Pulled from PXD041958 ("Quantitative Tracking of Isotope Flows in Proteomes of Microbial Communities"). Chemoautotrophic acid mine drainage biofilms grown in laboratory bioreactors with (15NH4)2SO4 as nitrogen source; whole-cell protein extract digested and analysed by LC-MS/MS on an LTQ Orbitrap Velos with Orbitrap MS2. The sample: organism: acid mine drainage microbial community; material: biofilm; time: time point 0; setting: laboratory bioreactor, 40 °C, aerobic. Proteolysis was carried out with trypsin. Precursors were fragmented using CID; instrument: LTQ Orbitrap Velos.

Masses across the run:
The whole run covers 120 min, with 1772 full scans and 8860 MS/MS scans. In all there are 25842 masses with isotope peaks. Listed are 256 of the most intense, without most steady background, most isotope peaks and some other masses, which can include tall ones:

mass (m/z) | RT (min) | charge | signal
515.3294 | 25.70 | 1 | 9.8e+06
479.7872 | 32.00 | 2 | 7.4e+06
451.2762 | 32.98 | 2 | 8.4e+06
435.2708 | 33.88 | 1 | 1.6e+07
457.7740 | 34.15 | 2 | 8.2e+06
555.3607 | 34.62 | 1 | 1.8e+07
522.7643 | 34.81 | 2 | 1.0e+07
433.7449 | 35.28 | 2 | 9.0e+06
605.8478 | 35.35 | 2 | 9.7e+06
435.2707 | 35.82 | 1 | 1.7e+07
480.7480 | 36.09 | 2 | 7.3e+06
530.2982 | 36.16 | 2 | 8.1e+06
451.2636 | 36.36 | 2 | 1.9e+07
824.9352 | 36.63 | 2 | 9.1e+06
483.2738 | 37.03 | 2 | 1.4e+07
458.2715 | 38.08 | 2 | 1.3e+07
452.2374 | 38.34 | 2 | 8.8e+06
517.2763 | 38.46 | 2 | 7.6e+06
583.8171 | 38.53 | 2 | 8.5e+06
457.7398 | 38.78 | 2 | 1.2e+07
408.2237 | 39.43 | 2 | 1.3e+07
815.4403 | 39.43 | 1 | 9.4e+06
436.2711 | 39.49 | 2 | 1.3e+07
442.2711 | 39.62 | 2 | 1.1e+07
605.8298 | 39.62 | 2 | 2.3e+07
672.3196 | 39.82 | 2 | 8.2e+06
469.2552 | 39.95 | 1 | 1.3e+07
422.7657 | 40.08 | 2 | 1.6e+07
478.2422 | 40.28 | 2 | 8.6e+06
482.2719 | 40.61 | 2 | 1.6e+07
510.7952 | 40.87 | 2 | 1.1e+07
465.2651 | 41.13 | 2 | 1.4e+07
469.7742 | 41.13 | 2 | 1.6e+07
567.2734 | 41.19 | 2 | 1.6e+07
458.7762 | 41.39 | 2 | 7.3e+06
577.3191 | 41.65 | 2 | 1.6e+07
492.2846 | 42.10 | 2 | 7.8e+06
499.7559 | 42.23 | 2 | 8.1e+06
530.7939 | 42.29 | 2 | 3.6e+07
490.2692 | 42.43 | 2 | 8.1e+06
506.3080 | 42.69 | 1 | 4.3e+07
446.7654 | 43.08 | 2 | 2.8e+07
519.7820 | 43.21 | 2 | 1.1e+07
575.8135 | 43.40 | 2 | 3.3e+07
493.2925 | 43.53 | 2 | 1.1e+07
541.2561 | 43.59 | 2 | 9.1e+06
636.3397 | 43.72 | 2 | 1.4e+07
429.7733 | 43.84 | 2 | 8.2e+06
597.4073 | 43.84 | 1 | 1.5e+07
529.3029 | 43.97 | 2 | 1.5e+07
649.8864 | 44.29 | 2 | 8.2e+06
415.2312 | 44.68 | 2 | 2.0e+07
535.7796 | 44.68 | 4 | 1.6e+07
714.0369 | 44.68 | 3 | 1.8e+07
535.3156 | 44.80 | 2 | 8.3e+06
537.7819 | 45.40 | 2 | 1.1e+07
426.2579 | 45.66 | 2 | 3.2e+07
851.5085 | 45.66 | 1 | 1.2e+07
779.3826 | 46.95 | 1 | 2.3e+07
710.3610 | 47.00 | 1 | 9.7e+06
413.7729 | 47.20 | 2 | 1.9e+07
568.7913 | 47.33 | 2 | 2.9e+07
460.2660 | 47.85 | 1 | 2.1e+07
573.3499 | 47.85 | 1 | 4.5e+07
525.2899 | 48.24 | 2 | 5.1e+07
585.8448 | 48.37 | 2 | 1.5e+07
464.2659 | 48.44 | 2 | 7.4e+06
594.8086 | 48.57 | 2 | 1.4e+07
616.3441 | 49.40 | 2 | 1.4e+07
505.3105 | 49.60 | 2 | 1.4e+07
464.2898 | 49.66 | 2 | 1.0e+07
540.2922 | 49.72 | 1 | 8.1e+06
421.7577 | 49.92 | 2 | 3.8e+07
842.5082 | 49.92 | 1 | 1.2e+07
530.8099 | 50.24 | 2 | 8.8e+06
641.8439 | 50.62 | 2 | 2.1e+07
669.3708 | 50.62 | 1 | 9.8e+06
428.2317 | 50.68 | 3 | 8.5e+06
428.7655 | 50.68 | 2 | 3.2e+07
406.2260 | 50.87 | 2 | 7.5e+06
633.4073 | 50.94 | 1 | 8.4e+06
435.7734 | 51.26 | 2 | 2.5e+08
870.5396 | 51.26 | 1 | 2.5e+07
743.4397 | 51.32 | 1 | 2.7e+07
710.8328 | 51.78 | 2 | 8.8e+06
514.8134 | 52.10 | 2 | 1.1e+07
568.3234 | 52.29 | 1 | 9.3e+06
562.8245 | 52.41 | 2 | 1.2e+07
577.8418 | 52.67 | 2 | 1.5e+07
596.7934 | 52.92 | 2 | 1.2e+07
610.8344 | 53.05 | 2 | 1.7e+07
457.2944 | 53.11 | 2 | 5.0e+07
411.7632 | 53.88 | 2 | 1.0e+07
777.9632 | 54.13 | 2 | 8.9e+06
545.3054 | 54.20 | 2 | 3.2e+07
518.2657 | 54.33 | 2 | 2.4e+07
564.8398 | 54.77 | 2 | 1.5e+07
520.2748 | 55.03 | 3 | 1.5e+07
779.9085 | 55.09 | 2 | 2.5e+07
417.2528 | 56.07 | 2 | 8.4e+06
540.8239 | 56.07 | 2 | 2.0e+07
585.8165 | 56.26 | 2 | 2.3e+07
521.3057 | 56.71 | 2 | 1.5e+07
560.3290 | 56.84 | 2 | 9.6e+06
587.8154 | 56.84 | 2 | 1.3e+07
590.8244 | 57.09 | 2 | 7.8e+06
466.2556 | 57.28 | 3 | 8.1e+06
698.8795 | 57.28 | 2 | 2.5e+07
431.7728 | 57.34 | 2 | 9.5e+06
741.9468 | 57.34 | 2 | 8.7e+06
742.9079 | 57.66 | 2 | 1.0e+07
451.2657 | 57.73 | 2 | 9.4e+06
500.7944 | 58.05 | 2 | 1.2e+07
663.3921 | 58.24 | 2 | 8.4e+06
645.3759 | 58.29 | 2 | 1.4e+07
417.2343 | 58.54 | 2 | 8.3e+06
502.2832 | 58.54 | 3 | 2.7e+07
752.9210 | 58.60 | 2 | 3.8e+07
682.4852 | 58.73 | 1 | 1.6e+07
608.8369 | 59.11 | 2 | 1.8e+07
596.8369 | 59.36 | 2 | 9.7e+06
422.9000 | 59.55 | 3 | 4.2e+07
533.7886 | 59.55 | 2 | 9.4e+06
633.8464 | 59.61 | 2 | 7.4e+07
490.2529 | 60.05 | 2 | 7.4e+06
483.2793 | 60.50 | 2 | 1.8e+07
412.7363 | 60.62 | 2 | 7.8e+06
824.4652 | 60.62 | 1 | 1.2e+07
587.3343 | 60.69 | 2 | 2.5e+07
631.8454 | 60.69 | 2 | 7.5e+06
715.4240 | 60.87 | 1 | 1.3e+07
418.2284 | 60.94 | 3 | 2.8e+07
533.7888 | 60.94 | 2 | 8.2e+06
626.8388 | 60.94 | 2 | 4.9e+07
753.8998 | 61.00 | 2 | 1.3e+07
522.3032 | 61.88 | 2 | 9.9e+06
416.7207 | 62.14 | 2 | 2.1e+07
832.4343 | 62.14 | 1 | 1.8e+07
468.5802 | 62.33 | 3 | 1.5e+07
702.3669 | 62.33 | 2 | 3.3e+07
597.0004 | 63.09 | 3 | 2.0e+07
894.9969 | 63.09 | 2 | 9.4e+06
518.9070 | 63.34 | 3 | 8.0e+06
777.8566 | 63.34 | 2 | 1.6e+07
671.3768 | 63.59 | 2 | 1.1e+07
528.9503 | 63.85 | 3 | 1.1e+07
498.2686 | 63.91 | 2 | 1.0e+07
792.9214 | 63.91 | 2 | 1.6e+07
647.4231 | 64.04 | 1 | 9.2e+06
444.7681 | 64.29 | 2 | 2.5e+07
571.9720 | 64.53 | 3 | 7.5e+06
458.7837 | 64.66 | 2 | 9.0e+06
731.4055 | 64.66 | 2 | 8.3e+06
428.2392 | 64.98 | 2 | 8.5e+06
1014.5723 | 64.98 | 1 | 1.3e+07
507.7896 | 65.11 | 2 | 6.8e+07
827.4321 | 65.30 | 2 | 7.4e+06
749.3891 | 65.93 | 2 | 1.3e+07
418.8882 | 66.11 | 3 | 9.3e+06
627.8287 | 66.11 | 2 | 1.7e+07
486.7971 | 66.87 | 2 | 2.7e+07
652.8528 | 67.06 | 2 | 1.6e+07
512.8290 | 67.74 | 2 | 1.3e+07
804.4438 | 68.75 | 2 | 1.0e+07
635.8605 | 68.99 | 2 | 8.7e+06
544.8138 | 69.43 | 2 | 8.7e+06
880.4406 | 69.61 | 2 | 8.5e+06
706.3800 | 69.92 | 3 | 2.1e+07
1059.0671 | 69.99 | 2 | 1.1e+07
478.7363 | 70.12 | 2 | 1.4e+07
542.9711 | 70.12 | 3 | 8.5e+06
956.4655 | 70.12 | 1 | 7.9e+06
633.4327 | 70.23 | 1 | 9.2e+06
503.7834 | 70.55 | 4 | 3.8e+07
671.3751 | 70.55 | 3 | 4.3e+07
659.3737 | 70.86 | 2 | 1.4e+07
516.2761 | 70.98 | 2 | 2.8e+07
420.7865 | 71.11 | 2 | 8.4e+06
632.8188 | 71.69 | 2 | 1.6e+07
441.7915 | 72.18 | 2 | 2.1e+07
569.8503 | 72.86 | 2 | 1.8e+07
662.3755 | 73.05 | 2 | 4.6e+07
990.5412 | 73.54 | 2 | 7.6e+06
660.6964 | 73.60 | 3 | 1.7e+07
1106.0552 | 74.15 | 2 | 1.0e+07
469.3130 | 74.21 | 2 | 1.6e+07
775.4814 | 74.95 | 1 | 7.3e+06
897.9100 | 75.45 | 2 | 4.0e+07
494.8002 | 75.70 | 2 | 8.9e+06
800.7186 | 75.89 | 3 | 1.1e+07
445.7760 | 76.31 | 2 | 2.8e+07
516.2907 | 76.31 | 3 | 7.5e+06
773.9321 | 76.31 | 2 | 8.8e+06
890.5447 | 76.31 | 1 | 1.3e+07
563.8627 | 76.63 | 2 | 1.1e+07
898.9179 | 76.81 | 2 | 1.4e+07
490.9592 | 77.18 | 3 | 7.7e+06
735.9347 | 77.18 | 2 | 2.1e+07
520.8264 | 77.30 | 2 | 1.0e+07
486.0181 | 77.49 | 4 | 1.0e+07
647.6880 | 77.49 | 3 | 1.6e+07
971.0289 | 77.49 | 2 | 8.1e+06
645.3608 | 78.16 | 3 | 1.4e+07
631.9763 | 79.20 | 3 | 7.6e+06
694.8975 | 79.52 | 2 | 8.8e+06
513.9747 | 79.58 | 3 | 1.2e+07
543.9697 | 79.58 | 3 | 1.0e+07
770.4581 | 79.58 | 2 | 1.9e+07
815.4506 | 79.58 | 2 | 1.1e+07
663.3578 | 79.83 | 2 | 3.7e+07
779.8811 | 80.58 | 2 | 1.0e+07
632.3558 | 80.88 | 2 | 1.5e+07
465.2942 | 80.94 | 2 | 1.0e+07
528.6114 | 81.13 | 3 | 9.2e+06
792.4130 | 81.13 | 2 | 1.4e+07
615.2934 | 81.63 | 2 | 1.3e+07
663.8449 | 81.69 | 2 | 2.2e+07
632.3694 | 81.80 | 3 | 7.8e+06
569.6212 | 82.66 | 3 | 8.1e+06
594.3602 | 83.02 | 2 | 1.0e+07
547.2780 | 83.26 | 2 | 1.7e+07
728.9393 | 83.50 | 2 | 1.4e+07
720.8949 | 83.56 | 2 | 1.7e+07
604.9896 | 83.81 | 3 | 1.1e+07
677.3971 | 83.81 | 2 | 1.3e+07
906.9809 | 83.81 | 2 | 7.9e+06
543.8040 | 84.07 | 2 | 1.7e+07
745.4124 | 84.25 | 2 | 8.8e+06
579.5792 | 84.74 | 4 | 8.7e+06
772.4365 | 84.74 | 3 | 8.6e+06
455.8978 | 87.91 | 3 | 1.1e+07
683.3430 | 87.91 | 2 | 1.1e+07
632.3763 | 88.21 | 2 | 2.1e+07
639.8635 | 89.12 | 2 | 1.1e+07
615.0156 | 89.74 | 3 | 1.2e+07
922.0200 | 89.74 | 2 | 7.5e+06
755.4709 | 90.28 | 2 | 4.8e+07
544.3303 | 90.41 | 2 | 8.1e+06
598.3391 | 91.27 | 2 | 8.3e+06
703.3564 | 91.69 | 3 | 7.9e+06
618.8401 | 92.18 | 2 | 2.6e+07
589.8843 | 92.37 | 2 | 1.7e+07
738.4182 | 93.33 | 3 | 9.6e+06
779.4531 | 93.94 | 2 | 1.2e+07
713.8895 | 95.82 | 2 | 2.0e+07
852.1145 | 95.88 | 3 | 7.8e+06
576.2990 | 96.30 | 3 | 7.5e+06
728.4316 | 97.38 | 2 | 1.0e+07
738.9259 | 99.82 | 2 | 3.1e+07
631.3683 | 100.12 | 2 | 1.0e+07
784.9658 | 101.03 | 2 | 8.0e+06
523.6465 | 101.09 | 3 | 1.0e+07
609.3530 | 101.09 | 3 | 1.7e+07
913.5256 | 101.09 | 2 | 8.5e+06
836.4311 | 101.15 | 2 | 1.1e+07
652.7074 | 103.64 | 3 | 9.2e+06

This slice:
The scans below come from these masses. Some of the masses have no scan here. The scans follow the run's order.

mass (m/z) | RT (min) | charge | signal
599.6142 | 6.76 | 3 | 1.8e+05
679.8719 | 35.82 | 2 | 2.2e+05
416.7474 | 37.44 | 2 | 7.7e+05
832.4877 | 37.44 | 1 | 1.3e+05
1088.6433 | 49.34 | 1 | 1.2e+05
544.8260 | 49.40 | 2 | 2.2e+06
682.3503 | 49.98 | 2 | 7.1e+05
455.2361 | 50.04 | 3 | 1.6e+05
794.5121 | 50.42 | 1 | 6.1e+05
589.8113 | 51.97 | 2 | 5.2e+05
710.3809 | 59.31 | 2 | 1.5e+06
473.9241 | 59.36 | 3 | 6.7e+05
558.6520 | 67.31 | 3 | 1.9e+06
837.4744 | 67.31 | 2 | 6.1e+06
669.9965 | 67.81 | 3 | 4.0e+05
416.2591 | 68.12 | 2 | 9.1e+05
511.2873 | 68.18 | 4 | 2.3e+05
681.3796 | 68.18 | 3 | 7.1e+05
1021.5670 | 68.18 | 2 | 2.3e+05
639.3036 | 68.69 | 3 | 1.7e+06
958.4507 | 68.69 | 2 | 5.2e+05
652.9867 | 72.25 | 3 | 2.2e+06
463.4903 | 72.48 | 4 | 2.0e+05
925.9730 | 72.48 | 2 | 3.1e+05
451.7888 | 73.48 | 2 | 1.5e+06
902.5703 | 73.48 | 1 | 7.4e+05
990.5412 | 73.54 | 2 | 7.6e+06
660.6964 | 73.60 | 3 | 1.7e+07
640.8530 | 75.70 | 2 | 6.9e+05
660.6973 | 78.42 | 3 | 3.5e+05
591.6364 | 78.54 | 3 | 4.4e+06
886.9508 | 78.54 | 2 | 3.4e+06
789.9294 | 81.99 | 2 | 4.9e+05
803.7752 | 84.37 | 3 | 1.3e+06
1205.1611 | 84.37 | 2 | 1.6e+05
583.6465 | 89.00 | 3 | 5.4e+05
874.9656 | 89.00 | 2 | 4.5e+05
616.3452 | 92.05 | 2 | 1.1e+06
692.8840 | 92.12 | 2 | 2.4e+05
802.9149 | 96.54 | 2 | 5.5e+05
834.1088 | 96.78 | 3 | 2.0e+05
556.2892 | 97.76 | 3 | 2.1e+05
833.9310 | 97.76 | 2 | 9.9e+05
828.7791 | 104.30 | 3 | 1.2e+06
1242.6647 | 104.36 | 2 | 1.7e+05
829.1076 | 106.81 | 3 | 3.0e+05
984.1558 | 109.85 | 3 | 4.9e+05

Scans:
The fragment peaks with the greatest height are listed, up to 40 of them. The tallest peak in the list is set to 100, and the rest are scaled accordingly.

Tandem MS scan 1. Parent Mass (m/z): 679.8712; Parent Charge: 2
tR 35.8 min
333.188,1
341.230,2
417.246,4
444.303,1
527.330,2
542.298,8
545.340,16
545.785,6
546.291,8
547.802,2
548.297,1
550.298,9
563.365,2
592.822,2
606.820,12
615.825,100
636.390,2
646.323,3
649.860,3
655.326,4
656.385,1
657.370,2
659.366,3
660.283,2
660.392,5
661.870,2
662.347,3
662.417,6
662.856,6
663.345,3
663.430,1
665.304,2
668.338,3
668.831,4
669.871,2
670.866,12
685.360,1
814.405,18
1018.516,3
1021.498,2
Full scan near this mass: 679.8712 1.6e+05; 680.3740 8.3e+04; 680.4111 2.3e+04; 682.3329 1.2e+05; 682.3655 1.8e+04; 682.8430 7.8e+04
Ions assigned: b8 = 814.405, y4 = 545.340, parent-H2O++ = 670.866, b11++ = 606.820, b10++ = 542.298, b7-NH3 = 668.338, y9 = 1018.516, b3 = 341.230, a7 = 657.370, y4-H2O = 527.330, b7 = 685.360
Possible peptides:
#1 ALRGASEQ(+0.98)IREK, probability 0.65

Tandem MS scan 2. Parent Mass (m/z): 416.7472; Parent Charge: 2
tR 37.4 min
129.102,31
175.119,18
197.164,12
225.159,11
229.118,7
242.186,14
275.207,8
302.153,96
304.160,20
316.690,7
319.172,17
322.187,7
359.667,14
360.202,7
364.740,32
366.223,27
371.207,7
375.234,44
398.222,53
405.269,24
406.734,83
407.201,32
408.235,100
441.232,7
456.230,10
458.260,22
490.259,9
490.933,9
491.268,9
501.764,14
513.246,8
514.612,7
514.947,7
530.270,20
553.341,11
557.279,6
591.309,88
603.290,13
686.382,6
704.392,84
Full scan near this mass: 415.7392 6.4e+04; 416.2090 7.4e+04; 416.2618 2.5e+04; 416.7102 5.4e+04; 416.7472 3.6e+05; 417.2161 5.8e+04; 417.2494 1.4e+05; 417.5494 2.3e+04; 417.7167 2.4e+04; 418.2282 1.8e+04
Ions assigned: parent-NH3++ = 408.235, y5 = 591.309, y6 = 704.392, y3 = 375.234, b4 = 458.260, y1 = 175.119, b2 = 242.186, b2-NH3 = 225.159, y4 = 490.259, int. DI = 229.118, b4-NH3 = 441.232, y6-H2O = 686.382
Possible peptides:
#1 KLTDISR, probability 0.90

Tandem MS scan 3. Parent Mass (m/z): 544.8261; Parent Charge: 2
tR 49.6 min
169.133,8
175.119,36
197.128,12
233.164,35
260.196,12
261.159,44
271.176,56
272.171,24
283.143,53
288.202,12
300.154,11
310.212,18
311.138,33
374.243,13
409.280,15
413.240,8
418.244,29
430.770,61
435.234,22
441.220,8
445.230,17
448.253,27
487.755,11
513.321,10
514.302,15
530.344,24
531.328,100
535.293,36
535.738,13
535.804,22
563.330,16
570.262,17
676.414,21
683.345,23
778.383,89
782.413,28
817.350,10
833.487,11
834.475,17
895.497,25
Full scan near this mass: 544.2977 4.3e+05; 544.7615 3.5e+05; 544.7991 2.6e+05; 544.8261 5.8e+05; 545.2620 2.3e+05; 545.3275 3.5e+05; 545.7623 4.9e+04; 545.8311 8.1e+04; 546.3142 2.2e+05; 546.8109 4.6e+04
Ions assigned: y7++ = 430.770, y1 = 175.119, y3 = 435.234, y5 = 676.414, y4 = 563.330, b3 = 300.154, b4 = 413.240
Possible peptides:
#1 VEAIIKPYR, probability 0.85

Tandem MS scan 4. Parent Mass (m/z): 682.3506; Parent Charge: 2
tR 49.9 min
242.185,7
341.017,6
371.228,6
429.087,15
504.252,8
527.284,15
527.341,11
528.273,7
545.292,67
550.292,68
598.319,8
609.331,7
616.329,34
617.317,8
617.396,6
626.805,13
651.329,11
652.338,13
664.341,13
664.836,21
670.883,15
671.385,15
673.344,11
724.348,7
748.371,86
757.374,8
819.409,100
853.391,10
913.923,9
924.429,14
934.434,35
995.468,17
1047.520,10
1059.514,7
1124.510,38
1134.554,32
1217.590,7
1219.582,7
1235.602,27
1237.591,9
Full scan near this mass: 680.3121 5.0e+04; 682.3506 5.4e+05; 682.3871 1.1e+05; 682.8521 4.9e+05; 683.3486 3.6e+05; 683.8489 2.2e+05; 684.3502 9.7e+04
Ions assigned: y7 = 819.409, y6 = 748.371, b5 = 545.292, y8 = 934.434, b6 = 616.329, y10 = 1134.554, y11 = 1235.602, b5-H2O = 527.284, parent-H2O++ = 673.344, y9 = 1047.520, y4 = 504.252, b6-H2O = 598.319, y11-H2O = 1217.590
Possible peptides:
#1 KTSLDAPFSNQR, probability 0.99

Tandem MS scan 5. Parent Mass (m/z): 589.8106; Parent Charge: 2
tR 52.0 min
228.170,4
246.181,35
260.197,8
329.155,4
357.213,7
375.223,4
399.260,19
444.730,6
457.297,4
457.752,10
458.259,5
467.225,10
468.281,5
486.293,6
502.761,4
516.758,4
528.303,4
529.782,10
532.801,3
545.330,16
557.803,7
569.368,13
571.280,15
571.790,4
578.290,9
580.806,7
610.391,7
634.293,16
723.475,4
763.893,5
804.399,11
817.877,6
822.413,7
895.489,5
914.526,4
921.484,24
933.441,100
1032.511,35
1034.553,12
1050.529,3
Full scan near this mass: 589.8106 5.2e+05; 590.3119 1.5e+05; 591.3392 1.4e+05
Ions assigned: b9 = 933.441, b10 = 1032.511, y2 = 246.181, b6 = 634.293, y5 = 545.330, y9 = 1034.553, b8 = 804.399, b9++ = 467.225, parent-H2O++ = 580.806, y3-H2O = 357.213, y2-H2O = 228.170, y5-NH3 = 528.303, b10++ = 516.758, y3 = 375.223
Possible peptides:
#1 SGGRFEGLEVK, probability 0.99

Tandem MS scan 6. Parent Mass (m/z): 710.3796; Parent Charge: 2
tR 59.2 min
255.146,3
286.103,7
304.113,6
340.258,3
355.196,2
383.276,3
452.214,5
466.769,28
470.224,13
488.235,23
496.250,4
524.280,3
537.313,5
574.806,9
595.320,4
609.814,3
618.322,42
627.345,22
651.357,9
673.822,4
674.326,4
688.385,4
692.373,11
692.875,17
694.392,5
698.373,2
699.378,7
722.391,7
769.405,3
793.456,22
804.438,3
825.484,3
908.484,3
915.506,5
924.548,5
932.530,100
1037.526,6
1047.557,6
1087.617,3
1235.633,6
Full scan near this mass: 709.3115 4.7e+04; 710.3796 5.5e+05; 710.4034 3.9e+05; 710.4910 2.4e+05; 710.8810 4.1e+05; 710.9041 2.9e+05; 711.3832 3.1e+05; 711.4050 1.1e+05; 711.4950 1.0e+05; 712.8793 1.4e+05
Ions assigned: y8 = 932.530, y11++ = 618.322, y8++ = 466.769, b5 = 488.235, b5-H2O = 470.224, y5 = 651.357, y10++ = 574.806, int. STD-H2O = 286.103, y6 = 722.391, int. STD = 304.113, y9 = 1047.557, y11 = 1235.633, y8-NH3 = 915.506, y4 = 537.313, b8 = 769.405, y11-NH3++ = 609.814, y9++ = 524.280, b4-H2O = 355.196, b7 = 698.373
Possible peptides:
#1 AISTDPLANSFRK, probability 0.99

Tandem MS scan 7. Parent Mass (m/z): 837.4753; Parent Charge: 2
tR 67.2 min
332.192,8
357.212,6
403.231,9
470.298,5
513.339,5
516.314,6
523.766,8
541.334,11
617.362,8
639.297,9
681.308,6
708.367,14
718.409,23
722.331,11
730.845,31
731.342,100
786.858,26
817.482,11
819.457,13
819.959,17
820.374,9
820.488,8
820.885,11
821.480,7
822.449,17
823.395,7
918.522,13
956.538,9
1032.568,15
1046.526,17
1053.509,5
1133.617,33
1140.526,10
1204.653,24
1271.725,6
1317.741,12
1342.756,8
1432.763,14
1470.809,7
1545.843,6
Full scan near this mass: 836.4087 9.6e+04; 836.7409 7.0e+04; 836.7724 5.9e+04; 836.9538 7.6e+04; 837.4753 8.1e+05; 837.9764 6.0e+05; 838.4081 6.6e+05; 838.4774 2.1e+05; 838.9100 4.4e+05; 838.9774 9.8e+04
Ions assigned: y12 = 1133.617, y13 = 1204.653, y8 = 718.409, y11 = 1032.568, y15-NH3++ = 708.367, y15 = 1432.763, y10 = 918.522, y14 = 1317.741, y9 = 817.482, b5 = 541.334, y5 = 403.231, b9 = 956.538, b13 = 1342.756, y7 = 617.362, y4 = 332.192, b15 = 1470.809, b3 = 357.212, y6 = 516.314, y16 = 1545.843, b12 = 1271.725, a5 = 513.339, b4 = 470.298
Possible peptides:
#1 KIDLATNTVTTLAGAGK, probability 0.99

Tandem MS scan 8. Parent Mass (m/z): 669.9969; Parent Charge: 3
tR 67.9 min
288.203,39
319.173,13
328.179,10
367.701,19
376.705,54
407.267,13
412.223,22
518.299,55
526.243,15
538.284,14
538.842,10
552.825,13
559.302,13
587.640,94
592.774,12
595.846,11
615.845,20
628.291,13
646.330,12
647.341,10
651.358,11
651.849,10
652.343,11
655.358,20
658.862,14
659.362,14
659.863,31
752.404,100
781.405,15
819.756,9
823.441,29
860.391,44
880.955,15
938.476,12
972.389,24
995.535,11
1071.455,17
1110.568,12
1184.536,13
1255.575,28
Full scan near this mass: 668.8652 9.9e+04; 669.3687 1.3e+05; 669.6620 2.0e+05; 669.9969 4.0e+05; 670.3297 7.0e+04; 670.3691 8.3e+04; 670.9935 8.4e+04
Ions assigned: y6 = 752.404, y15+++ = 587.640, y6++ = 376.705, b15++ = 860.391, y2 = 288.203, y7 = 823.441, b11 = 1255.575, b8 = 972.389, y7++ = 412.223, y5 = 655.358, y6-H2O++ = 367.701, b9 = 1071.455, y15++ = 880.955, y5-H2O++ = 319.173, b11++ = 628.291, b10 = 1184.536, b10++ = 592.774, y16++ = 938.476, y5++ = 328.179
Possible peptides:
#1 MDSGFRYN(+0.98)VIAPHTELR as its M+1 isotope, probability 0.65

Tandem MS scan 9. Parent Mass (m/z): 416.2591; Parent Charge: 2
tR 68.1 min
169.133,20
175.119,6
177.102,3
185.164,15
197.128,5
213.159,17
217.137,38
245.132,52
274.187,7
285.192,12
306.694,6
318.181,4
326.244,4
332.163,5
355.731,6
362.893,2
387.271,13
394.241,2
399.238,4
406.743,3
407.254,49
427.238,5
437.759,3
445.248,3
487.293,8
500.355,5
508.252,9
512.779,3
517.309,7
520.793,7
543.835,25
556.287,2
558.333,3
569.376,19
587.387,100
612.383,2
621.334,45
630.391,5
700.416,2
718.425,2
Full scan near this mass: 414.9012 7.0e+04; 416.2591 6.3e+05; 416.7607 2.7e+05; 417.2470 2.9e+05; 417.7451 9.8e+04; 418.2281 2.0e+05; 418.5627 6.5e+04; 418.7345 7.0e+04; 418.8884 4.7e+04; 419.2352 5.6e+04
Ions assigned: y5 = 587.387, b2 = 245.132, parent-H2O++ = 407.254, a2 = 217.137, y5-H2O = 569.376, int. LV = 213.159, int. LV-CO = 185.164, y3 = 387.271, y5-H2O++ = 285.192, y2 = 274.187, y1 = 175.119, y4 = 500.355, b3 = 332.163, b4-H2O = 427.238, int. ILV = 326.244, b5 = 558.333, b4 = 445.248, y6 = 718.425, y6-H2O = 700.416
Possible peptides:
#1 LMSILVR, probability 0.99

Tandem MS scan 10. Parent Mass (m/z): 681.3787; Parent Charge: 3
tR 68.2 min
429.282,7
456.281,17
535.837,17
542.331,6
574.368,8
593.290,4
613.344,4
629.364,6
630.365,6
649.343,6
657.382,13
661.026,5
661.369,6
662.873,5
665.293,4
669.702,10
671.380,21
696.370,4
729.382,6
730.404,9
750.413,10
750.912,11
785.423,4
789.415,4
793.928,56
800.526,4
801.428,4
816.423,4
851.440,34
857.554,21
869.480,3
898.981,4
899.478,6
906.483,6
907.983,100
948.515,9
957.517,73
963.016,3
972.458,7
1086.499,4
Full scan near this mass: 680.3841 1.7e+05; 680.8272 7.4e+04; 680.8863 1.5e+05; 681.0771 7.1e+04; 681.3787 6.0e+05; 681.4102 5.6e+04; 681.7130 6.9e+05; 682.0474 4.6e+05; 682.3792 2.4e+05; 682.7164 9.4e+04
Ions assigned: y18++ = 907.983, y19++ = 957.517, y16++ = 793.928, y17++ = 851.440, y8 = 857.554, y10++ = 535.837, b4 = 456.281, y13++ = 657.382, y15++ iso1 = 750.912, y15++ = 750.413, b19++ = 948.515, y5 = 574.368, b10 = 972.458, y8++ = 429.282, b7 = 729.382, y18-NH3++ = 899.478, y7 = 800.526, b11 = 1086.499, b12++ = 593.290, y16-NH3++ = 785.423, y12-NH3++ = 613.344, y18-H2O++ = 898.981, b17++ = 869.480
Possible peptides:
#1 KVLDSGQ(+0.98)AGDNVGLLLRGTK, probability 0.98

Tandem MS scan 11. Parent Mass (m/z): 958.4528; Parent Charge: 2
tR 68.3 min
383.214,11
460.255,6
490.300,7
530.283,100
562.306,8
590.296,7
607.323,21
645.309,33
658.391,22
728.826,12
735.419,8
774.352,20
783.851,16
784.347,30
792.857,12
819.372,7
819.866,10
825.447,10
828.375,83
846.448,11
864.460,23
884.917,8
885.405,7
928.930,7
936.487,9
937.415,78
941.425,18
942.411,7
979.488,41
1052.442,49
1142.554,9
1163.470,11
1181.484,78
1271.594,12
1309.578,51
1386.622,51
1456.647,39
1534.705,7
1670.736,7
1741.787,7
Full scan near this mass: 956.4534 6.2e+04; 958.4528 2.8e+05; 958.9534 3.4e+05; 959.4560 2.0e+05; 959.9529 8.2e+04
Ions assigned: y4 = 530.283, y13++ = 828.375, y7 = 937.415, y9 = 1181.484, y10 = 1309.578, b11 = 1386.622, y8 = 1052.442, b8 = 979.488, y11 = 1456.647, y5 = 645.309, y12-NH3++ = 784.347, b7 = 864.460, b5 = 607.323, y6 = 774.352, y12-H2O++ = 783.851, y12++ = 792.857, b10 = 1271.594, y11++ = 728.826, b7-H2O = 846.448, y9-H2O = 1163.470, y3 = 383.214, y13-NH3++ = 819.866, b9 = 1142.554, b6 = 735.419, y14++ = 884.917, b5-NH3 = 590.296, y13-H2O++ = 819.372, b13 = 1670.736, b14 = 1741.787, b4 = 460.255
Possible peptides:
#1 FIAQFKEDYQ(+0.98)N(+0.98)FHAR, probability 0.99

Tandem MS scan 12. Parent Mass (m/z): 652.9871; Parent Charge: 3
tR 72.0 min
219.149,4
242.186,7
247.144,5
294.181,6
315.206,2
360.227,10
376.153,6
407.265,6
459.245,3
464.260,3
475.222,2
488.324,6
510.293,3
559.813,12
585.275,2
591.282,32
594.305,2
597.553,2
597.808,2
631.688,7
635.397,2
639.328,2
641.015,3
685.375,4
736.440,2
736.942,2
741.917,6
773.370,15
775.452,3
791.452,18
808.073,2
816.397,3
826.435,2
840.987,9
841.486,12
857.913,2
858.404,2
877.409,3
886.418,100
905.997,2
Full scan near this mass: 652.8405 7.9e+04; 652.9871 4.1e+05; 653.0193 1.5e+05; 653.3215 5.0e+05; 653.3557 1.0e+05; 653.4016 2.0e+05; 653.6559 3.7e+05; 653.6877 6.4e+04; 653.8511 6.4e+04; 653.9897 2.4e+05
Ions assigned: y15++ = 886.418, y15+++ = 591.282, y13++ = 773.370, y15-H2O++ = 877.409, y3 = 459.245, y6 = 816.397
Possible peptides:
#1 GKPQ(+0.98)PMTATEVN(+0.98)ELFHR, probability 0.35

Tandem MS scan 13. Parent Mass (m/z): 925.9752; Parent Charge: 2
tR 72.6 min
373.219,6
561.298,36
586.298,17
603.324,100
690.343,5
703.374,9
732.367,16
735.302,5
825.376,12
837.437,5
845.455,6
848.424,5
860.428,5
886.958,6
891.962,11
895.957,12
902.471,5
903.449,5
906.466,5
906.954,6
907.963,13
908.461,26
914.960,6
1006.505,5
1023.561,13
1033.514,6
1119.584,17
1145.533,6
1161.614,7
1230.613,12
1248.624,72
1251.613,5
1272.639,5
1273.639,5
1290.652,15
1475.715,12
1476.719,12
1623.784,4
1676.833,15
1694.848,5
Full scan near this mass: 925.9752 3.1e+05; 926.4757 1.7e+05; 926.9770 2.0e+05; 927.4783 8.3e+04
Ions assigned: b5 = 603.324, y11 = 1248.624, y5 = 561.298, y10 = 1119.584, b5-NH3 = 586.298, b6 = 732.367, b11 = 1290.652, b15 = 1676.833, y11-H2O = 1230.613, b10 = 1161.614, b9 = 1033.514, b7 = 845.455, y15 = 1694.848, b11-H2O iso1 = 1273.639, b8 = 902.471, y9 = 1006.505, y6 = 690.343, b11-H2O = 1272.639
Possible peptides:
#1 RAFLDELGMKESGLER, probability 0.99

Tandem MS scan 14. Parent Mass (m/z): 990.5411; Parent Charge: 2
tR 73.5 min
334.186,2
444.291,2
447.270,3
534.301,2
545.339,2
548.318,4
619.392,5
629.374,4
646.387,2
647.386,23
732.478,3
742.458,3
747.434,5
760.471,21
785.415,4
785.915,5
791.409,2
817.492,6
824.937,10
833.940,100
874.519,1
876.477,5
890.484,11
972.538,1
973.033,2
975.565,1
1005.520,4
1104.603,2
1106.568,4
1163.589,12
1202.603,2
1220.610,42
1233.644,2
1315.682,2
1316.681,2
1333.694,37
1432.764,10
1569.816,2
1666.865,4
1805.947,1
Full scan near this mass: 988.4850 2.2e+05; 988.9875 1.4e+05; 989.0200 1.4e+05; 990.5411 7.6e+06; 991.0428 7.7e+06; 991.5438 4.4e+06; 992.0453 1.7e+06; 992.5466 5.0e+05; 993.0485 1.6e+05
Ions assigned: y16++ = 833.940, y12 = 1220.610, y13 = 1333.694, b6 = 647.386, b7 = 760.471, y11 = 1163.589, y17++ = 890.484, y16-H2O++ = 824.937, y14 = 1432.764, b8 = 817.492, a6 = 619.392, y8 = 876.477, y15++ iso1 = 785.915, y7 = 747.434, b6-H2O = 629.374, y15++ = 785.415, b5 = 548.318, y16 = 1666.865, y9 = 1005.520, y10 = 1106.568, b7-H2O = 742.458, int. LPHV = 447.270, a7 = 732.478, b12 = 1233.644, y6 = 646.387, y15 = 1569.816, y12-H2O = 1202.603, b11 = 1104.603, int. PHV = 334.186, y5 = 545.339, y4 = 444.291, b13-H2O = 1316.681, y13-H2O = 1315.682, b9 = 874.519, b10 = 975.565, b18 = 1805.947
Possible peptides:
#1 SLLPHVIGGTEETTTGVIR, probability 0.99

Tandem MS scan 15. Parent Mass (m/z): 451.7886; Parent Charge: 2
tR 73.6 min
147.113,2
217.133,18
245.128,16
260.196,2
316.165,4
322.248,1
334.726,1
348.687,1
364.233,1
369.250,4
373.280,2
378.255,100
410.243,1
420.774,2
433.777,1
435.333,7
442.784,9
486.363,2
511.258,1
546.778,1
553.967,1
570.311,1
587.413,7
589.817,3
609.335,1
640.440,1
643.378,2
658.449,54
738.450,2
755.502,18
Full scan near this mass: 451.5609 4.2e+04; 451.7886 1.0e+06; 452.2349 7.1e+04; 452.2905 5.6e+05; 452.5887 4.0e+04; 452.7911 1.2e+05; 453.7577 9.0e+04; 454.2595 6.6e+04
Ions assigned: y7++ = 378.255, y6 = 658.449, y7 = 755.502, a2 = 217.133, b2 = 245.128, parent-H2O++ = 442.784, y5 = 587.413, y7-H2O++ = 369.250, b3 = 316.165, y2 = 260.196, y4 = 486.363, b7-H2O = 738.450, y3 = 373.280, y1 = 147.113, b6 = 643.378, y6-H2O = 640.440
Possible peptides:
#1 FPATILLK, probability 0.99

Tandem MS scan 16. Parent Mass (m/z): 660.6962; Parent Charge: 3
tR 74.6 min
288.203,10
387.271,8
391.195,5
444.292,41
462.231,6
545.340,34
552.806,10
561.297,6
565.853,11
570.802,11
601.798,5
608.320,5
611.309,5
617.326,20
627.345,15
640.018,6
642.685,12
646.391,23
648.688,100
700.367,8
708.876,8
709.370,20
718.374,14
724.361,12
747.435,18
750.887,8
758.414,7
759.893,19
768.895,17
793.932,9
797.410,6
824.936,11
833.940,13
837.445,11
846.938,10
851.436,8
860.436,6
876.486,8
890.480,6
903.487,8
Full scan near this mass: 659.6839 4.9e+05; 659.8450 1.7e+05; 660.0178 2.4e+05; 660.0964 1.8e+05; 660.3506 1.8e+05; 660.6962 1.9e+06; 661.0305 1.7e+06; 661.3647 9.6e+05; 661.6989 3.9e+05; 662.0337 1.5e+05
Same neutral mass as scan 14, in a different charge state. Shared peaks include that scan's y4, y5, y6, y7, y8, y16++ and y17++.
Ions assigned: y4 = 444.292, y5 = 545.340, y6 = 646.391, b12++ = 617.326, b14-H2O++ = 709.370, b15-H2O++ = 759.893, y7 = 747.435, b15++ = 768.895, b14++ = 718.374, y16++ = 833.940, y16-H2O++ = 824.936, y2 = 288.203, b11++ = 552.806, b17++ = 846.938, y3 = 387.271, y8 = 876.486, b18++ = 903.487, y17++ = 890.480, b16++ = 797.410, b12-H2O++ = 608.320, y12-H2O++ = 601.798
Possible peptides:
#1 SLLPHVIGGTEETTTGVIR, probability 0.99

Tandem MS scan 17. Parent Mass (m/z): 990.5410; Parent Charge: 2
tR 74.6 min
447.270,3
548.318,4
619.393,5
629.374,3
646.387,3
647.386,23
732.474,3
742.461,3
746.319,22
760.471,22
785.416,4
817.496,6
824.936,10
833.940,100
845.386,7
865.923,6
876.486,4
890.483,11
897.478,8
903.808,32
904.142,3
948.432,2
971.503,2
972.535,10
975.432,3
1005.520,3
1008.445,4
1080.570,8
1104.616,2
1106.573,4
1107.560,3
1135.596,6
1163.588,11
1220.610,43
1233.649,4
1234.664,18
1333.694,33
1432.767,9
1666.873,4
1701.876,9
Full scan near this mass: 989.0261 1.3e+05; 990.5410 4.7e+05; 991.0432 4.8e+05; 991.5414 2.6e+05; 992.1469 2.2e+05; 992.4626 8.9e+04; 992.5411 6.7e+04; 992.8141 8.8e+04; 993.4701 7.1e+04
The same precursor as scan 14. Recurring here: that scan's y11, y12, y13, y14, y15++, y16, y16++ and y17++.
Ions assigned: y16++ = 833.940, y12 = 1220.610, y13 = 1333.694, b6 = 647.386, b7 = 760.471, y17++ = 890.483, y11 = 1163.588, y16-H2O++ = 824.936, y14 = 1432.767, b8 = 817.496, a6 = 619.393, y15++ = 785.416, y16 = 1666.873, y8 = 876.486, b5 = 548.318, b12 = 1233.649, y10 = 1106.573, y9 = 1005.520, b6-H2O = 629.374, b7-H2O = 742.461, int. LPHV = 447.270, y6 = 646.387, a7 = 732.474
Possible peptides:
#1 SLLPHVIGGTEETTTGVIR, probability 0.99

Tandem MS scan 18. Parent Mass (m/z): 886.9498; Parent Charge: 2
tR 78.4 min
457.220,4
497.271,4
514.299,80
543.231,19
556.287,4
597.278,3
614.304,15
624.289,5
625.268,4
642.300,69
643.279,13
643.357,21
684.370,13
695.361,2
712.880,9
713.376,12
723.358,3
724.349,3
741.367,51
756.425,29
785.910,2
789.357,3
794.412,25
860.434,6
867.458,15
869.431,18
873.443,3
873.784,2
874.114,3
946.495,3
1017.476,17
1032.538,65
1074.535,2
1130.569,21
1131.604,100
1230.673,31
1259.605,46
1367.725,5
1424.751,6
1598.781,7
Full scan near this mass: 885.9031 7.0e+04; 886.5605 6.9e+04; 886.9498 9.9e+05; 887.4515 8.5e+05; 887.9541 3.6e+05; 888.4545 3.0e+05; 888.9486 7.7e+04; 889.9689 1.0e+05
Ions assigned: y9 = 1131.604, y4 = 514.299, b6 = 642.300, y8 = 1032.538, b7 = 741.367, b11 = 1259.605, y10 = 1230.673, y6 = 756.425, y13++ = 794.412, b10 = 1130.569, b5 = 543.231, b9 = 1017.476, a6 = 614.304, y7-H2O = 867.458, y11++ = 684.370, a7 = 713.376, y12++ = 712.880, b14 = 1598.781, y12 = 1424.751, y11 = 1367.725, b6-H2O = 624.289, b6-NH3 = 625.268, y4-NH3 = 497.271, int. YGHV = 457.220, b7-H2O = 723.358
Possible peptides:
#1 GQYGHVVFELEPLER, probability 0.99

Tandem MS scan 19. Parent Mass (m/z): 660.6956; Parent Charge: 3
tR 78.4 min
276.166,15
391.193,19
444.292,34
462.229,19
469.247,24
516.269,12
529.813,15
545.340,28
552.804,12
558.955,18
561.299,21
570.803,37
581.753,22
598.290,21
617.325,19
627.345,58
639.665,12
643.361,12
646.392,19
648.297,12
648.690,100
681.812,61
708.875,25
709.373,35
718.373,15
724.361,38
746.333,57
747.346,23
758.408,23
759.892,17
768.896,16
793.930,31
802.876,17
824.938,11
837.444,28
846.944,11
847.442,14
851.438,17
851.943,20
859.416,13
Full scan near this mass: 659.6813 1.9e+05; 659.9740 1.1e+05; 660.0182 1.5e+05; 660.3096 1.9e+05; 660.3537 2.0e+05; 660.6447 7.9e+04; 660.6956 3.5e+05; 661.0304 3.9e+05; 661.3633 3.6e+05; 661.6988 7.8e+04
Same precursor as scan 16, but 4 min later. The peaks in common include that scan's b11++, b12++, b14++, b15++, b17++, y4, y5 and y6.
Ions assigned: b14-H2O++ = 709.373, y4 = 444.292, y5 = 545.340, b12++ = 617.325, y6 = 646.392, b15-H2O++ = 759.892, b15++ = 768.896, b14++ = 718.373, b17++ iso1 = 847.442, b11++ = 552.804, b17++ = 846.944, y16-H2O++ = 824.938
Possible peptides:
#1 SLLPHVIGGTEETTTGVIR, probability 0.90

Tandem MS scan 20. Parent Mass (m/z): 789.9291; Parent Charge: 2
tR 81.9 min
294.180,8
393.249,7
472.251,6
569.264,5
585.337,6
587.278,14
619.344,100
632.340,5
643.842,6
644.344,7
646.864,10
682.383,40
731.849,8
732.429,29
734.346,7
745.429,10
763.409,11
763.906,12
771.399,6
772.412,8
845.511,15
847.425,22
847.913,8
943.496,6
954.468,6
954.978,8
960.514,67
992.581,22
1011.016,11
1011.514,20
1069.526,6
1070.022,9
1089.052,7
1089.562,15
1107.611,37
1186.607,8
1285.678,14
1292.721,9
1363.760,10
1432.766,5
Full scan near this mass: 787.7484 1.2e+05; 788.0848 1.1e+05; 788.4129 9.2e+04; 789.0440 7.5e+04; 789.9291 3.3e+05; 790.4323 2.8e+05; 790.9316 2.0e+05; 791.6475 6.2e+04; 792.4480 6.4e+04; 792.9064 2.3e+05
Ions assigned: y5 = 619.344, b9 = 960.514, y12++ = 682.383, y9 = 1107.611, y6 = 732.429, b8 = 847.425, y8 = 992.581, y7 = 845.511, b6 = 587.278, b12 = 1285.678, y11++ = 646.864, y12 = 1363.760, y11 = 1292.721, y2 = 294.180, b11 = 1186.607, b7 = 734.346, y3 = 393.249, b9-NH3 = 943.496, b5 = 472.251, b6-H2O = 569.264
Possible peptides:
#1 SQAGKDFLLPQ(+0.98)VFK, probability 0.98

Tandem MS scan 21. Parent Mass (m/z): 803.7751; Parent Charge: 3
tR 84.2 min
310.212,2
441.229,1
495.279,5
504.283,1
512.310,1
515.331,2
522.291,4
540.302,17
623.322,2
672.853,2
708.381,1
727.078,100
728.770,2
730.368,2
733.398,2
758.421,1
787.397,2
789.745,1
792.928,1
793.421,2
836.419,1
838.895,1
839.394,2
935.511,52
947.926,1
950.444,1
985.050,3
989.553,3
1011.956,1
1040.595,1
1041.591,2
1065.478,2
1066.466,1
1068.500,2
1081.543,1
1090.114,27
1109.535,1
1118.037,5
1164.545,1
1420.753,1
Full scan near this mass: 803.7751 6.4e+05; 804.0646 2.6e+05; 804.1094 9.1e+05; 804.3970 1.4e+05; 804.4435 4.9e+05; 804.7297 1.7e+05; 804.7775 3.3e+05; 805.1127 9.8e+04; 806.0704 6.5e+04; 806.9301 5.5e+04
Ions assigned: y21+++ = 727.078, y18++ = 935.511, y21++ = 1090.114, b5 = 540.302, y9++ = 495.279, b5-H2O = 522.291, y19++ = 985.050, y9 = 989.553, int. PLV = 310.212, y20++ = 1041.591, y6 = 708.381, b4 = 441.229, b14 = 1420.753, a5 = 512.310
Possible peptides:
#1 TEPLVPLSLNAEGVPLAPEAVHR, probability 0.90

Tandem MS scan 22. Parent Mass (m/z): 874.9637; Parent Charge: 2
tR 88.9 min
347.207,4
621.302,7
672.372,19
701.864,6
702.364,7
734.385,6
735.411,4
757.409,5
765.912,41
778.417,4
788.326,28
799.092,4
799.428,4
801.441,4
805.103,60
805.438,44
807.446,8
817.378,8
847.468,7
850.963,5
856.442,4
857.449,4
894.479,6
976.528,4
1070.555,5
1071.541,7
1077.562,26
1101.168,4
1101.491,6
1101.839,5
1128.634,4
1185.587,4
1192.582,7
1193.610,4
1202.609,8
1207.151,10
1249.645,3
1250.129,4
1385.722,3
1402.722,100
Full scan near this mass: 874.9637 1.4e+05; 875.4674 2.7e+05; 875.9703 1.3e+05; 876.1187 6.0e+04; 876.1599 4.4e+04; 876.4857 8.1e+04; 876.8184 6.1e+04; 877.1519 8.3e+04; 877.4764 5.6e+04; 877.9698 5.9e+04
Ions assigned: y12 = 1402.722, y13++ = 765.912, y9 = 1077.562, b6 = 672.372, y5 = 621.302, y7 = 847.468, y12++ iso1 = 702.364, y10 = 1192.582, y12++ = 701.864, y6 = 734.385, b3 = 347.207, b10 = 1128.634
Possible peptides:
#1 FAKPLDTELLTEICR, probability 0.99

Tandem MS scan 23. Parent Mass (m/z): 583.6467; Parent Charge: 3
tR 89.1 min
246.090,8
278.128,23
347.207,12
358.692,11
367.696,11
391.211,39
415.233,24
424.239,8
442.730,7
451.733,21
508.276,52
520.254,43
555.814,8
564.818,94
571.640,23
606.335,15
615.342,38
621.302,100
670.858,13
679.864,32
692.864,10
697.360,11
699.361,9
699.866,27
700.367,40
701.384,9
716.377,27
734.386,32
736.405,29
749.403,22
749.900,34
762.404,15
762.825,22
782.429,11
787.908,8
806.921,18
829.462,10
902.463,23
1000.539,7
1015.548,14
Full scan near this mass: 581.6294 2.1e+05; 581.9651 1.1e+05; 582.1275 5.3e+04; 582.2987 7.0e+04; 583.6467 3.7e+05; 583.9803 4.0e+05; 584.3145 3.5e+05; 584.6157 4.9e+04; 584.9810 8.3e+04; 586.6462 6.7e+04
The same neutral mass as scan 22, in a different charge state and at about the same time. The peaks in common include scan 22's b3, y5 and y6.
Ions assigned: y5 = 621.302, b10++ = 564.818, b9++ = 508.276, y4 = 520.254, y3 = 391.211, b11++ = 615.342, y6 = 734.386, b12++ = 679.864, b13++ = 736.405, y6-H2O = 716.377, y7-H2O++ = 415.233, y2 = 278.128, b8 = 902.463, b8++ = 451.733, b11-H2O++ = 606.335, b9 = 1015.548, b12-H2O++ = 670.858, b3 = 347.207, y6-H2O++ = 358.692, y6++ = 367.696, y7-H2O = 829.462, y12-H2O++ = 692.864, y7++ = 424.239, b14++ = 787.908, b10-H2O++ = 555.814, b8-H2O++ = 442.730
Possible peptides:
#1 FAKPLDTELLTEICR, probability 0.99

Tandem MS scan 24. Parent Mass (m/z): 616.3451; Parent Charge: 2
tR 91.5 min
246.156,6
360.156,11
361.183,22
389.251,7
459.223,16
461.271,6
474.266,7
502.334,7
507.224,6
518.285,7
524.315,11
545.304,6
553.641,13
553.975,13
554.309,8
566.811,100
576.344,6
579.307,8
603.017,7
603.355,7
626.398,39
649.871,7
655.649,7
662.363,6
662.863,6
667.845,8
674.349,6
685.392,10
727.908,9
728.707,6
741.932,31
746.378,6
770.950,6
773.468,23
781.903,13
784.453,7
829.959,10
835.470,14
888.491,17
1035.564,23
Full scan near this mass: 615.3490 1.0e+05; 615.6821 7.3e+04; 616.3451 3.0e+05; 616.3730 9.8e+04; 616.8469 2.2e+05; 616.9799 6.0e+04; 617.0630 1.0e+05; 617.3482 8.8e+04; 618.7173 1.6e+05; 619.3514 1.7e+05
Ions assigned: y10++ = 566.811, y6 = 626.398, y9 = 1035.564, y7 = 773.468, y8 = 888.491, b4 = 459.223, int. PFD = 360.156, y9++ = 518.285, int. PFDF = 507.224, y2 = 246.156
Possible peptides:
#1 VPFDFPLGLAR, probability 0.99

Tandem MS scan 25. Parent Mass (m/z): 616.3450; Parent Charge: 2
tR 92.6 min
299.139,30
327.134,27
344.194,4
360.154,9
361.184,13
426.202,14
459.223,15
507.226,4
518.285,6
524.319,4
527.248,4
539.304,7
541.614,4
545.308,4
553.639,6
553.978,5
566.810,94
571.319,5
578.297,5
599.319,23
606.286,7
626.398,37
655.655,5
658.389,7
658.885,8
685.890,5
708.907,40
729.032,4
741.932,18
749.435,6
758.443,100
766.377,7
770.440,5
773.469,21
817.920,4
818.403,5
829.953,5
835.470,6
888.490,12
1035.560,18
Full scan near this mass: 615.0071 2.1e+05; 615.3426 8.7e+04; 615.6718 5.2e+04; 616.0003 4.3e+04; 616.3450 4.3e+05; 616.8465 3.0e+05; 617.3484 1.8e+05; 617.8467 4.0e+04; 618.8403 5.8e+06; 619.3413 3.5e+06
Same precursor as scan 24. The peaks in common include scan 24's b4, y6, y7, y8, y9, y9++ and y10++.
Ions assigned: y10++ = 566.810, y6 = 626.398, y7 = 773.469, y9 = 1035.560, b4 = 459.223, y8 = 888.490, int. PFD = 360.154, b5 = 606.286, y9++ = 518.285, a5 = 578.297, int. PFDF = 507.226, b3 = 344.194
Possible peptides:
#1 VPFDFPLGLAR, probability 0.99

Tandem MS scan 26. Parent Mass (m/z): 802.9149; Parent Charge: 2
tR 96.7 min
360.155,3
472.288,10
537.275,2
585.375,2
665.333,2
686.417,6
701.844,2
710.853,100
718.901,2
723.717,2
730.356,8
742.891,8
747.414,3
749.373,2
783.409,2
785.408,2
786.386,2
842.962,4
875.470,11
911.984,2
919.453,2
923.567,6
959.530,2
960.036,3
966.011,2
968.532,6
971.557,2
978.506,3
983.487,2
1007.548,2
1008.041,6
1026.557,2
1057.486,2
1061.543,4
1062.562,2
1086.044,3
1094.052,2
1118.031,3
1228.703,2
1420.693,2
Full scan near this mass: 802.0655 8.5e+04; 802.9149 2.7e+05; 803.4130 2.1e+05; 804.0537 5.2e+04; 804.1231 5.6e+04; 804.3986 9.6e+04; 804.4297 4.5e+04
Ions assigned: y13++ = 710.853, y9 = 875.470, b6 = 730.356, y10 = 1061.543, int. PFD = 360.155, y5 = 537.275, y7 = 665.333, y13-H2O++ = 701.844, y13 = 1420.693
Possible peptides:
#1 AIPFDWPIGAGSAFR, probability 0.80

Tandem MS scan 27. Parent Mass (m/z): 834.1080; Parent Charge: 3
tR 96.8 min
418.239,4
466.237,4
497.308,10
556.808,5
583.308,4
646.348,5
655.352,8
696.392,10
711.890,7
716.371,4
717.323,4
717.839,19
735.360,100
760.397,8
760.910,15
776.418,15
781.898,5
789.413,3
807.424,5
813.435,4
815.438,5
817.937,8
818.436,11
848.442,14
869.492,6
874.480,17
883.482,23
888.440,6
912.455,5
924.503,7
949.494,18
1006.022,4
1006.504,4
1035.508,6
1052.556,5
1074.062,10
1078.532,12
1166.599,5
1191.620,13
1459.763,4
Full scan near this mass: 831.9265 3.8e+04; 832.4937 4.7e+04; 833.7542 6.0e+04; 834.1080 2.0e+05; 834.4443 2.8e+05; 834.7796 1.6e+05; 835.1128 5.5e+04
Ions assigned: y6 = 735.360, b16++ = 883.482, y8 = 949.494, b16-H2O++ = 874.480, b14++ = 776.418, y7 = 848.442, y10 = 1191.620, y9 = 1078.532, b15-NH3++ = 818.436, b6 = 696.392, b12++ = 655.352, b15-H2O++ = 817.937, b8 = 924.503, b13++ = 711.890, b7-H2O = 807.424, b12-H2O++ = 646.348, b9 = 1052.556, b5 = 583.308, y13-NH3++ = 716.371
Possible peptides:
#1 PKEDIIEVQGTVLETLPNAMFR, probability 0.90

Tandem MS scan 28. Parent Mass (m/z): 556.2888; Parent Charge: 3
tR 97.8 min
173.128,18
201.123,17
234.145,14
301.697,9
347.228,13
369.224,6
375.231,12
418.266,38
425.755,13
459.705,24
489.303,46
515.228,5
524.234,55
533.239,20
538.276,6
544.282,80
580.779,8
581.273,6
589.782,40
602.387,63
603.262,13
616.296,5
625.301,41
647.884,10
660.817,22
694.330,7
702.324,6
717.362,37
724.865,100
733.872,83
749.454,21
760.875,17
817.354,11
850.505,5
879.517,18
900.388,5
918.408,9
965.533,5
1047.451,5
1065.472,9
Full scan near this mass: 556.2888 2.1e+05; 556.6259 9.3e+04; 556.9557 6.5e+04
Ions assigned: y14-H2O++ = 724.865, y14++ = 733.872, y6 = 602.387, y5 = 489.303, y4 = 418.266, y7 = 749.454, a2 = 173.128, b2 = 201.123, y2 = 234.145, b6 = 603.262, y3 = 347.228, y8++ = 425.755, y7++ = 375.231, b8 = 817.354, y6++ = 301.697, b9 = 918.408, b10 = 1065.472, b7 = 702.324, b9-H2O = 900.388, y8 = 850.505, y9 = 965.533
Possible peptides:
#1 TVTDADVDTFIAALSK, probability 0.99

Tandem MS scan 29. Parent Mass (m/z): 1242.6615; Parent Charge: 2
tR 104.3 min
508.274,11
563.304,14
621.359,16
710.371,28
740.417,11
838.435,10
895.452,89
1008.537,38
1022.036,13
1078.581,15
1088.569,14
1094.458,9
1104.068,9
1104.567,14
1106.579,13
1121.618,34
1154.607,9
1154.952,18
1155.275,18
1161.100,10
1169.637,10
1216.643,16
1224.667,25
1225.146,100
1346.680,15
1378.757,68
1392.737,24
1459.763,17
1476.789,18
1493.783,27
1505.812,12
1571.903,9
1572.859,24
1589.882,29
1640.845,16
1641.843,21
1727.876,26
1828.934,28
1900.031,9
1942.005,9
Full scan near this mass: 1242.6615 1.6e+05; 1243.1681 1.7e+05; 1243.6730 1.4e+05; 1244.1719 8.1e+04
Ions assigned: y8 = 895.452, y12 = 1378.757, y9 = 1008.537, y10 = 1121.618, b14 = 1589.882, y16 = 1828.934, y6 = 710.371, y13 = 1493.783, y15 = 1727.876, b14-NH3 = 1572.859, y14 iso1 = 1641.843, b13 = 1476.789, b13-NH3 = 1459.763, y14 = 1640.845, y19++ = 1078.581, b12-NH3 = 1346.680, y5 = 563.304, b10-H2O = 1088.569, b20-NH3++ = 1104.567, y18++ = 1022.036, b10 = 1106.579, b7-NH3 = 740.417, b21-NH3++ = 1161.100, y21-H2O++ = 1169.637, y7 = 838.435, b20-H2O++ = 1104.068, y17 = 1942.005
Possible peptides:
#1 QTVITLTSFDKELLGQFSSEIK, probability 0.99

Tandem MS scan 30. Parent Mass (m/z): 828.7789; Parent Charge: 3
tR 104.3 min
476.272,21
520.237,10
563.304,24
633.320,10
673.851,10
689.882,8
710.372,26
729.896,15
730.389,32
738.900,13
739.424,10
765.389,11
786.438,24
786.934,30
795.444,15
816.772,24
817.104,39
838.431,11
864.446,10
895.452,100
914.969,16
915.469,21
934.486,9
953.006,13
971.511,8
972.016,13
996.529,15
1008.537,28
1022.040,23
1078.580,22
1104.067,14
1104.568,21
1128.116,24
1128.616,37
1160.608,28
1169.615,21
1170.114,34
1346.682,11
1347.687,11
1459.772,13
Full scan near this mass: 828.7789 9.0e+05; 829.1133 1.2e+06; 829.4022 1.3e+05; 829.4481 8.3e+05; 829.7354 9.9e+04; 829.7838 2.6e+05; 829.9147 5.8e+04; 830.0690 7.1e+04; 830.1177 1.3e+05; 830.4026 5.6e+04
The same neutral mass as scan 29, in a different charge state and at about the same time. Shared peaks include that scan's y5, y6, y7, y8, y9, y18++ and y19++.
Ions assigned: y8 = 895.452, y20++ iso1 = 1128.616, y21-NH3++ = 1170.114, b13-NH3++ = 730.389, b14-NH3++ = 786.934, y9 = 1008.537, b21-H2O++ = 1160.608, y6 = 710.372, y20++ = 1128.116, b14-H2O++ = 786.438, y5 = 563.304, y18++ = 1022.040, y19++ = 1078.580, b21++ = 1169.615, b20-NH3++ = 1104.568, y16++ iso1 = 915.469, y4 = 476.272, y16++ = 914.969, b14++ = 795.444, b13-H2O++ = 729.896, b18-NH3++ = 996.529, b20-H2O++ = 1104.067, b13++ = 738.900, b13-NH3 = 1459.772, b17-NH3++ = 953.006, y17++ iso1 = 972.016, b12-NH3 iso1 = 1347.687, y7 = 838.431, b12-NH3 = 1346.682, b12-NH3++ = 673.851, y15++ = 864.446, int. FDKE = 520.237, y12++ = 689.882, y17++ = 971.511
Possible peptides:
#1 QTVITLTSFDKELLGQFSSEIK, probability 0.99

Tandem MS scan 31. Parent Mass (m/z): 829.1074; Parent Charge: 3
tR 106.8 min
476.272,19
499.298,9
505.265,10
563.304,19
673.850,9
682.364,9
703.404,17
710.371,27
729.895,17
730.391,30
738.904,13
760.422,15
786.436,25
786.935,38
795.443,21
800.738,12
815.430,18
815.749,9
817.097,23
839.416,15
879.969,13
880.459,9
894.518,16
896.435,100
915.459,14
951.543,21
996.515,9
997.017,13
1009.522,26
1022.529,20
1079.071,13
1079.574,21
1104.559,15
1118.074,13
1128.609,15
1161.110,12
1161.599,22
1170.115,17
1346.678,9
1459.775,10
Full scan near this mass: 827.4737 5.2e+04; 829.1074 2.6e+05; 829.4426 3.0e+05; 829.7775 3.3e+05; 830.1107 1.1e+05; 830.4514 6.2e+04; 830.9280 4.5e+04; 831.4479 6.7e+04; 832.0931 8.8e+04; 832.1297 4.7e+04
Against scan 30, this peptide measures about 0.99 Da heavier. The peaks in common include scan 30's b13++, b14++, y4, y5 and y6. Shifted by that mass, divided by the ion's charge: scan 30's b21++ to 1170.115, y7 to 839.416, y8 to 896.435, y9 to 1009.522, y16++ to 915.459.
Ions assigned: y8 = 896.435, b14-NH3++ = 786.935, b13-NH3++ = 730.391, y6 = 710.371, y9 = 1009.522, b14-H2O++ = 786.436, b21-NH3++ = 1161.599, b14++ = 795.443, y19++ iso1 = 1079.574, y18++ = 1022.529, y4 = 476.272, y5 = 563.304, b21++ = 1170.115, b13-H2O++ = 729.895, y20++ = 1128.609, y7 = 839.416, b20-H2O++ = 1104.559, y16++ = 915.459, b18-NH3++ = 997.017, b16-NH3++ = 879.969, y19++ = 1079.071, b13++ = 738.904, b21-H2O++ = 1161.110, y9++ = 505.265, b13-NH3 = 1459.775, b12-NH3 = 1346.678, b12-NH3++ = 673.850, b18-H2O++ = 996.515, b12++ = 682.364
Possible peptides:
#1 QTVITLTSFDKELLGQ(+0.98)FSSEIK, probability 0.99

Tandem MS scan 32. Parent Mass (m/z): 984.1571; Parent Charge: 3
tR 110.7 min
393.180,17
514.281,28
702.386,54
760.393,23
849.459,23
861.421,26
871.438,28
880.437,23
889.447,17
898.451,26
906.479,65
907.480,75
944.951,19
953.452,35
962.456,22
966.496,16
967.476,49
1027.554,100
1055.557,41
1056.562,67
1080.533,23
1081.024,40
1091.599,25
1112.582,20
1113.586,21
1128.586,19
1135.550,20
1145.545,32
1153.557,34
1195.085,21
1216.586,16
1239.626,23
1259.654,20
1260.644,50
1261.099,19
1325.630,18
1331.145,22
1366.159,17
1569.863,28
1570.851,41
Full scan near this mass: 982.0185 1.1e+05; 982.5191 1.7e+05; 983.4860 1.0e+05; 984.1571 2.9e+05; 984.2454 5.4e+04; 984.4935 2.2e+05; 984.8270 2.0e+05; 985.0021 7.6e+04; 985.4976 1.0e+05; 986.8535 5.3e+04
Ions assigned: y10 = 1027.554, b16-H2O++ = 953.452, y10++ = 514.281, b14++ = 861.421, y22++ = 1239.626, y7 = 760.393, b16++ = 962.456, y11 = 1128.586
Possible peptides:
#1 MQ(+0.98)VLDQVEQ(+0.98)LFMKETTPAVNVGDTVR, probability 0.20
#2 MQ(+0.98)VLDQ(+0.98)VEQLFMKETTPAVNVGDTVR, probability 0.15

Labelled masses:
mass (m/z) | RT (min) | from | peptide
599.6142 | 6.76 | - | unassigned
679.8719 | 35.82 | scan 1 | ALRGASEQ(+0.98)IREK (uncertain)
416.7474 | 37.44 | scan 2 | KLTDISR
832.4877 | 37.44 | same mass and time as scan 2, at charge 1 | KLTDISR
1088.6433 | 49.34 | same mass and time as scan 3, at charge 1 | VEAIIKPYR
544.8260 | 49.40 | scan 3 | VEAIIKPYR
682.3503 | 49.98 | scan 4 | KTSLDAPFSNQR
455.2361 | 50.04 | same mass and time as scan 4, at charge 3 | KTSLDAPFSNQR
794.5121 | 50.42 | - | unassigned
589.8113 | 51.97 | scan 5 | SGGRFEGLEVK
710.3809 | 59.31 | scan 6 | AISTDPLANSFRK
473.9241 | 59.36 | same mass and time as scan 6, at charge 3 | AISTDPLANSFRK
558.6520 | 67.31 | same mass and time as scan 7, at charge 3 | KIDLATNTVTTLAGAGK
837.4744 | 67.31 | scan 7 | KIDLATNTVTTLAGAGK
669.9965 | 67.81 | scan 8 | MDSGFRYN(+0.98)VIAPHTELR as its M+1 isotope (uncertain)
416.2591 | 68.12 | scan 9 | LMSILVR
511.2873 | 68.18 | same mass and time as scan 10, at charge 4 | KVLDSGQ(+0.98)AGDNVGLLLRGTK
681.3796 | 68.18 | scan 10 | KVLDSGQ(+0.98)AGDNVGLLLRGTK
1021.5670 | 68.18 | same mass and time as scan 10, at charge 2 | KVLDSGQ(+0.98)AGDNVGLLLRGTK
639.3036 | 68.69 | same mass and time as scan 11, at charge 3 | FIAQFKEDYQ(+0.98)N(+0.98)FHAR
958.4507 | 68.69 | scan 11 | FIAQFKEDYQ(+0.98)N(+0.98)FHAR
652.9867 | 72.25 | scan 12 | GKPQ(+0.98)PMTATEVN(+0.98)ELFHR (only a guess)
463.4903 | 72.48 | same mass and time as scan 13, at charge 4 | RAFLDELGMKESGLER
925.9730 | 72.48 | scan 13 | RAFLDELGMKESGLER
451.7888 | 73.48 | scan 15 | FPATILLK
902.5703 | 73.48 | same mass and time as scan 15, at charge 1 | FPATILLK
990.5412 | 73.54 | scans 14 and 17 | SLLPHVIGGTEETTTGVIR
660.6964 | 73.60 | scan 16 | SLLPHVIGGTEETTTGVIR
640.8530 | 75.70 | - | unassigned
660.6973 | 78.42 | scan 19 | SLLPHVIGGTEETTTGVIR
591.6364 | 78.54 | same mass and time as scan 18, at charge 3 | GQYGHVVFELEPLER
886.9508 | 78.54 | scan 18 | GQYGHVVFELEPLER
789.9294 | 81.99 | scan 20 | SQAGKDFLLPQ(+0.98)VFK
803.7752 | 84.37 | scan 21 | TEPLVPLSLNAEGVPLAPEAVHR
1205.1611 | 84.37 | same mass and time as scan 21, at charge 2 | TEPLVPLSLNAEGVPLAPEAVHR
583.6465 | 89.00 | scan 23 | FAKPLDTELLTEICR
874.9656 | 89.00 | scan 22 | FAKPLDTELLTEICR
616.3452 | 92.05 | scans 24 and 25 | VPFDFPLGLAR
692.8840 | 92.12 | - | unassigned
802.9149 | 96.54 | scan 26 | AIPFDWPIGAGSAFR (uncertain)
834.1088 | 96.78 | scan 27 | PKEDIIEVQGTVLETLPNAMFR
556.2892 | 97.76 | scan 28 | TVTDADVDTFIAALSK
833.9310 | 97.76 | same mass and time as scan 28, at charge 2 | TVTDADVDTFIAALSK
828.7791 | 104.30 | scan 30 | QTVITLTSFDKELLGQFSSEIK
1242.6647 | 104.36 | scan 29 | QTVITLTSFDKELLGQFSSEIK
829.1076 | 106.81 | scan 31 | QTVITLTSFDKELLGQ(+0.98)FSSEIK
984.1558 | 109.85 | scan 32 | MQ(+0.98)VLDQVEQ(+0.98)LFMKETTPAVNVGDTVR (only a guess)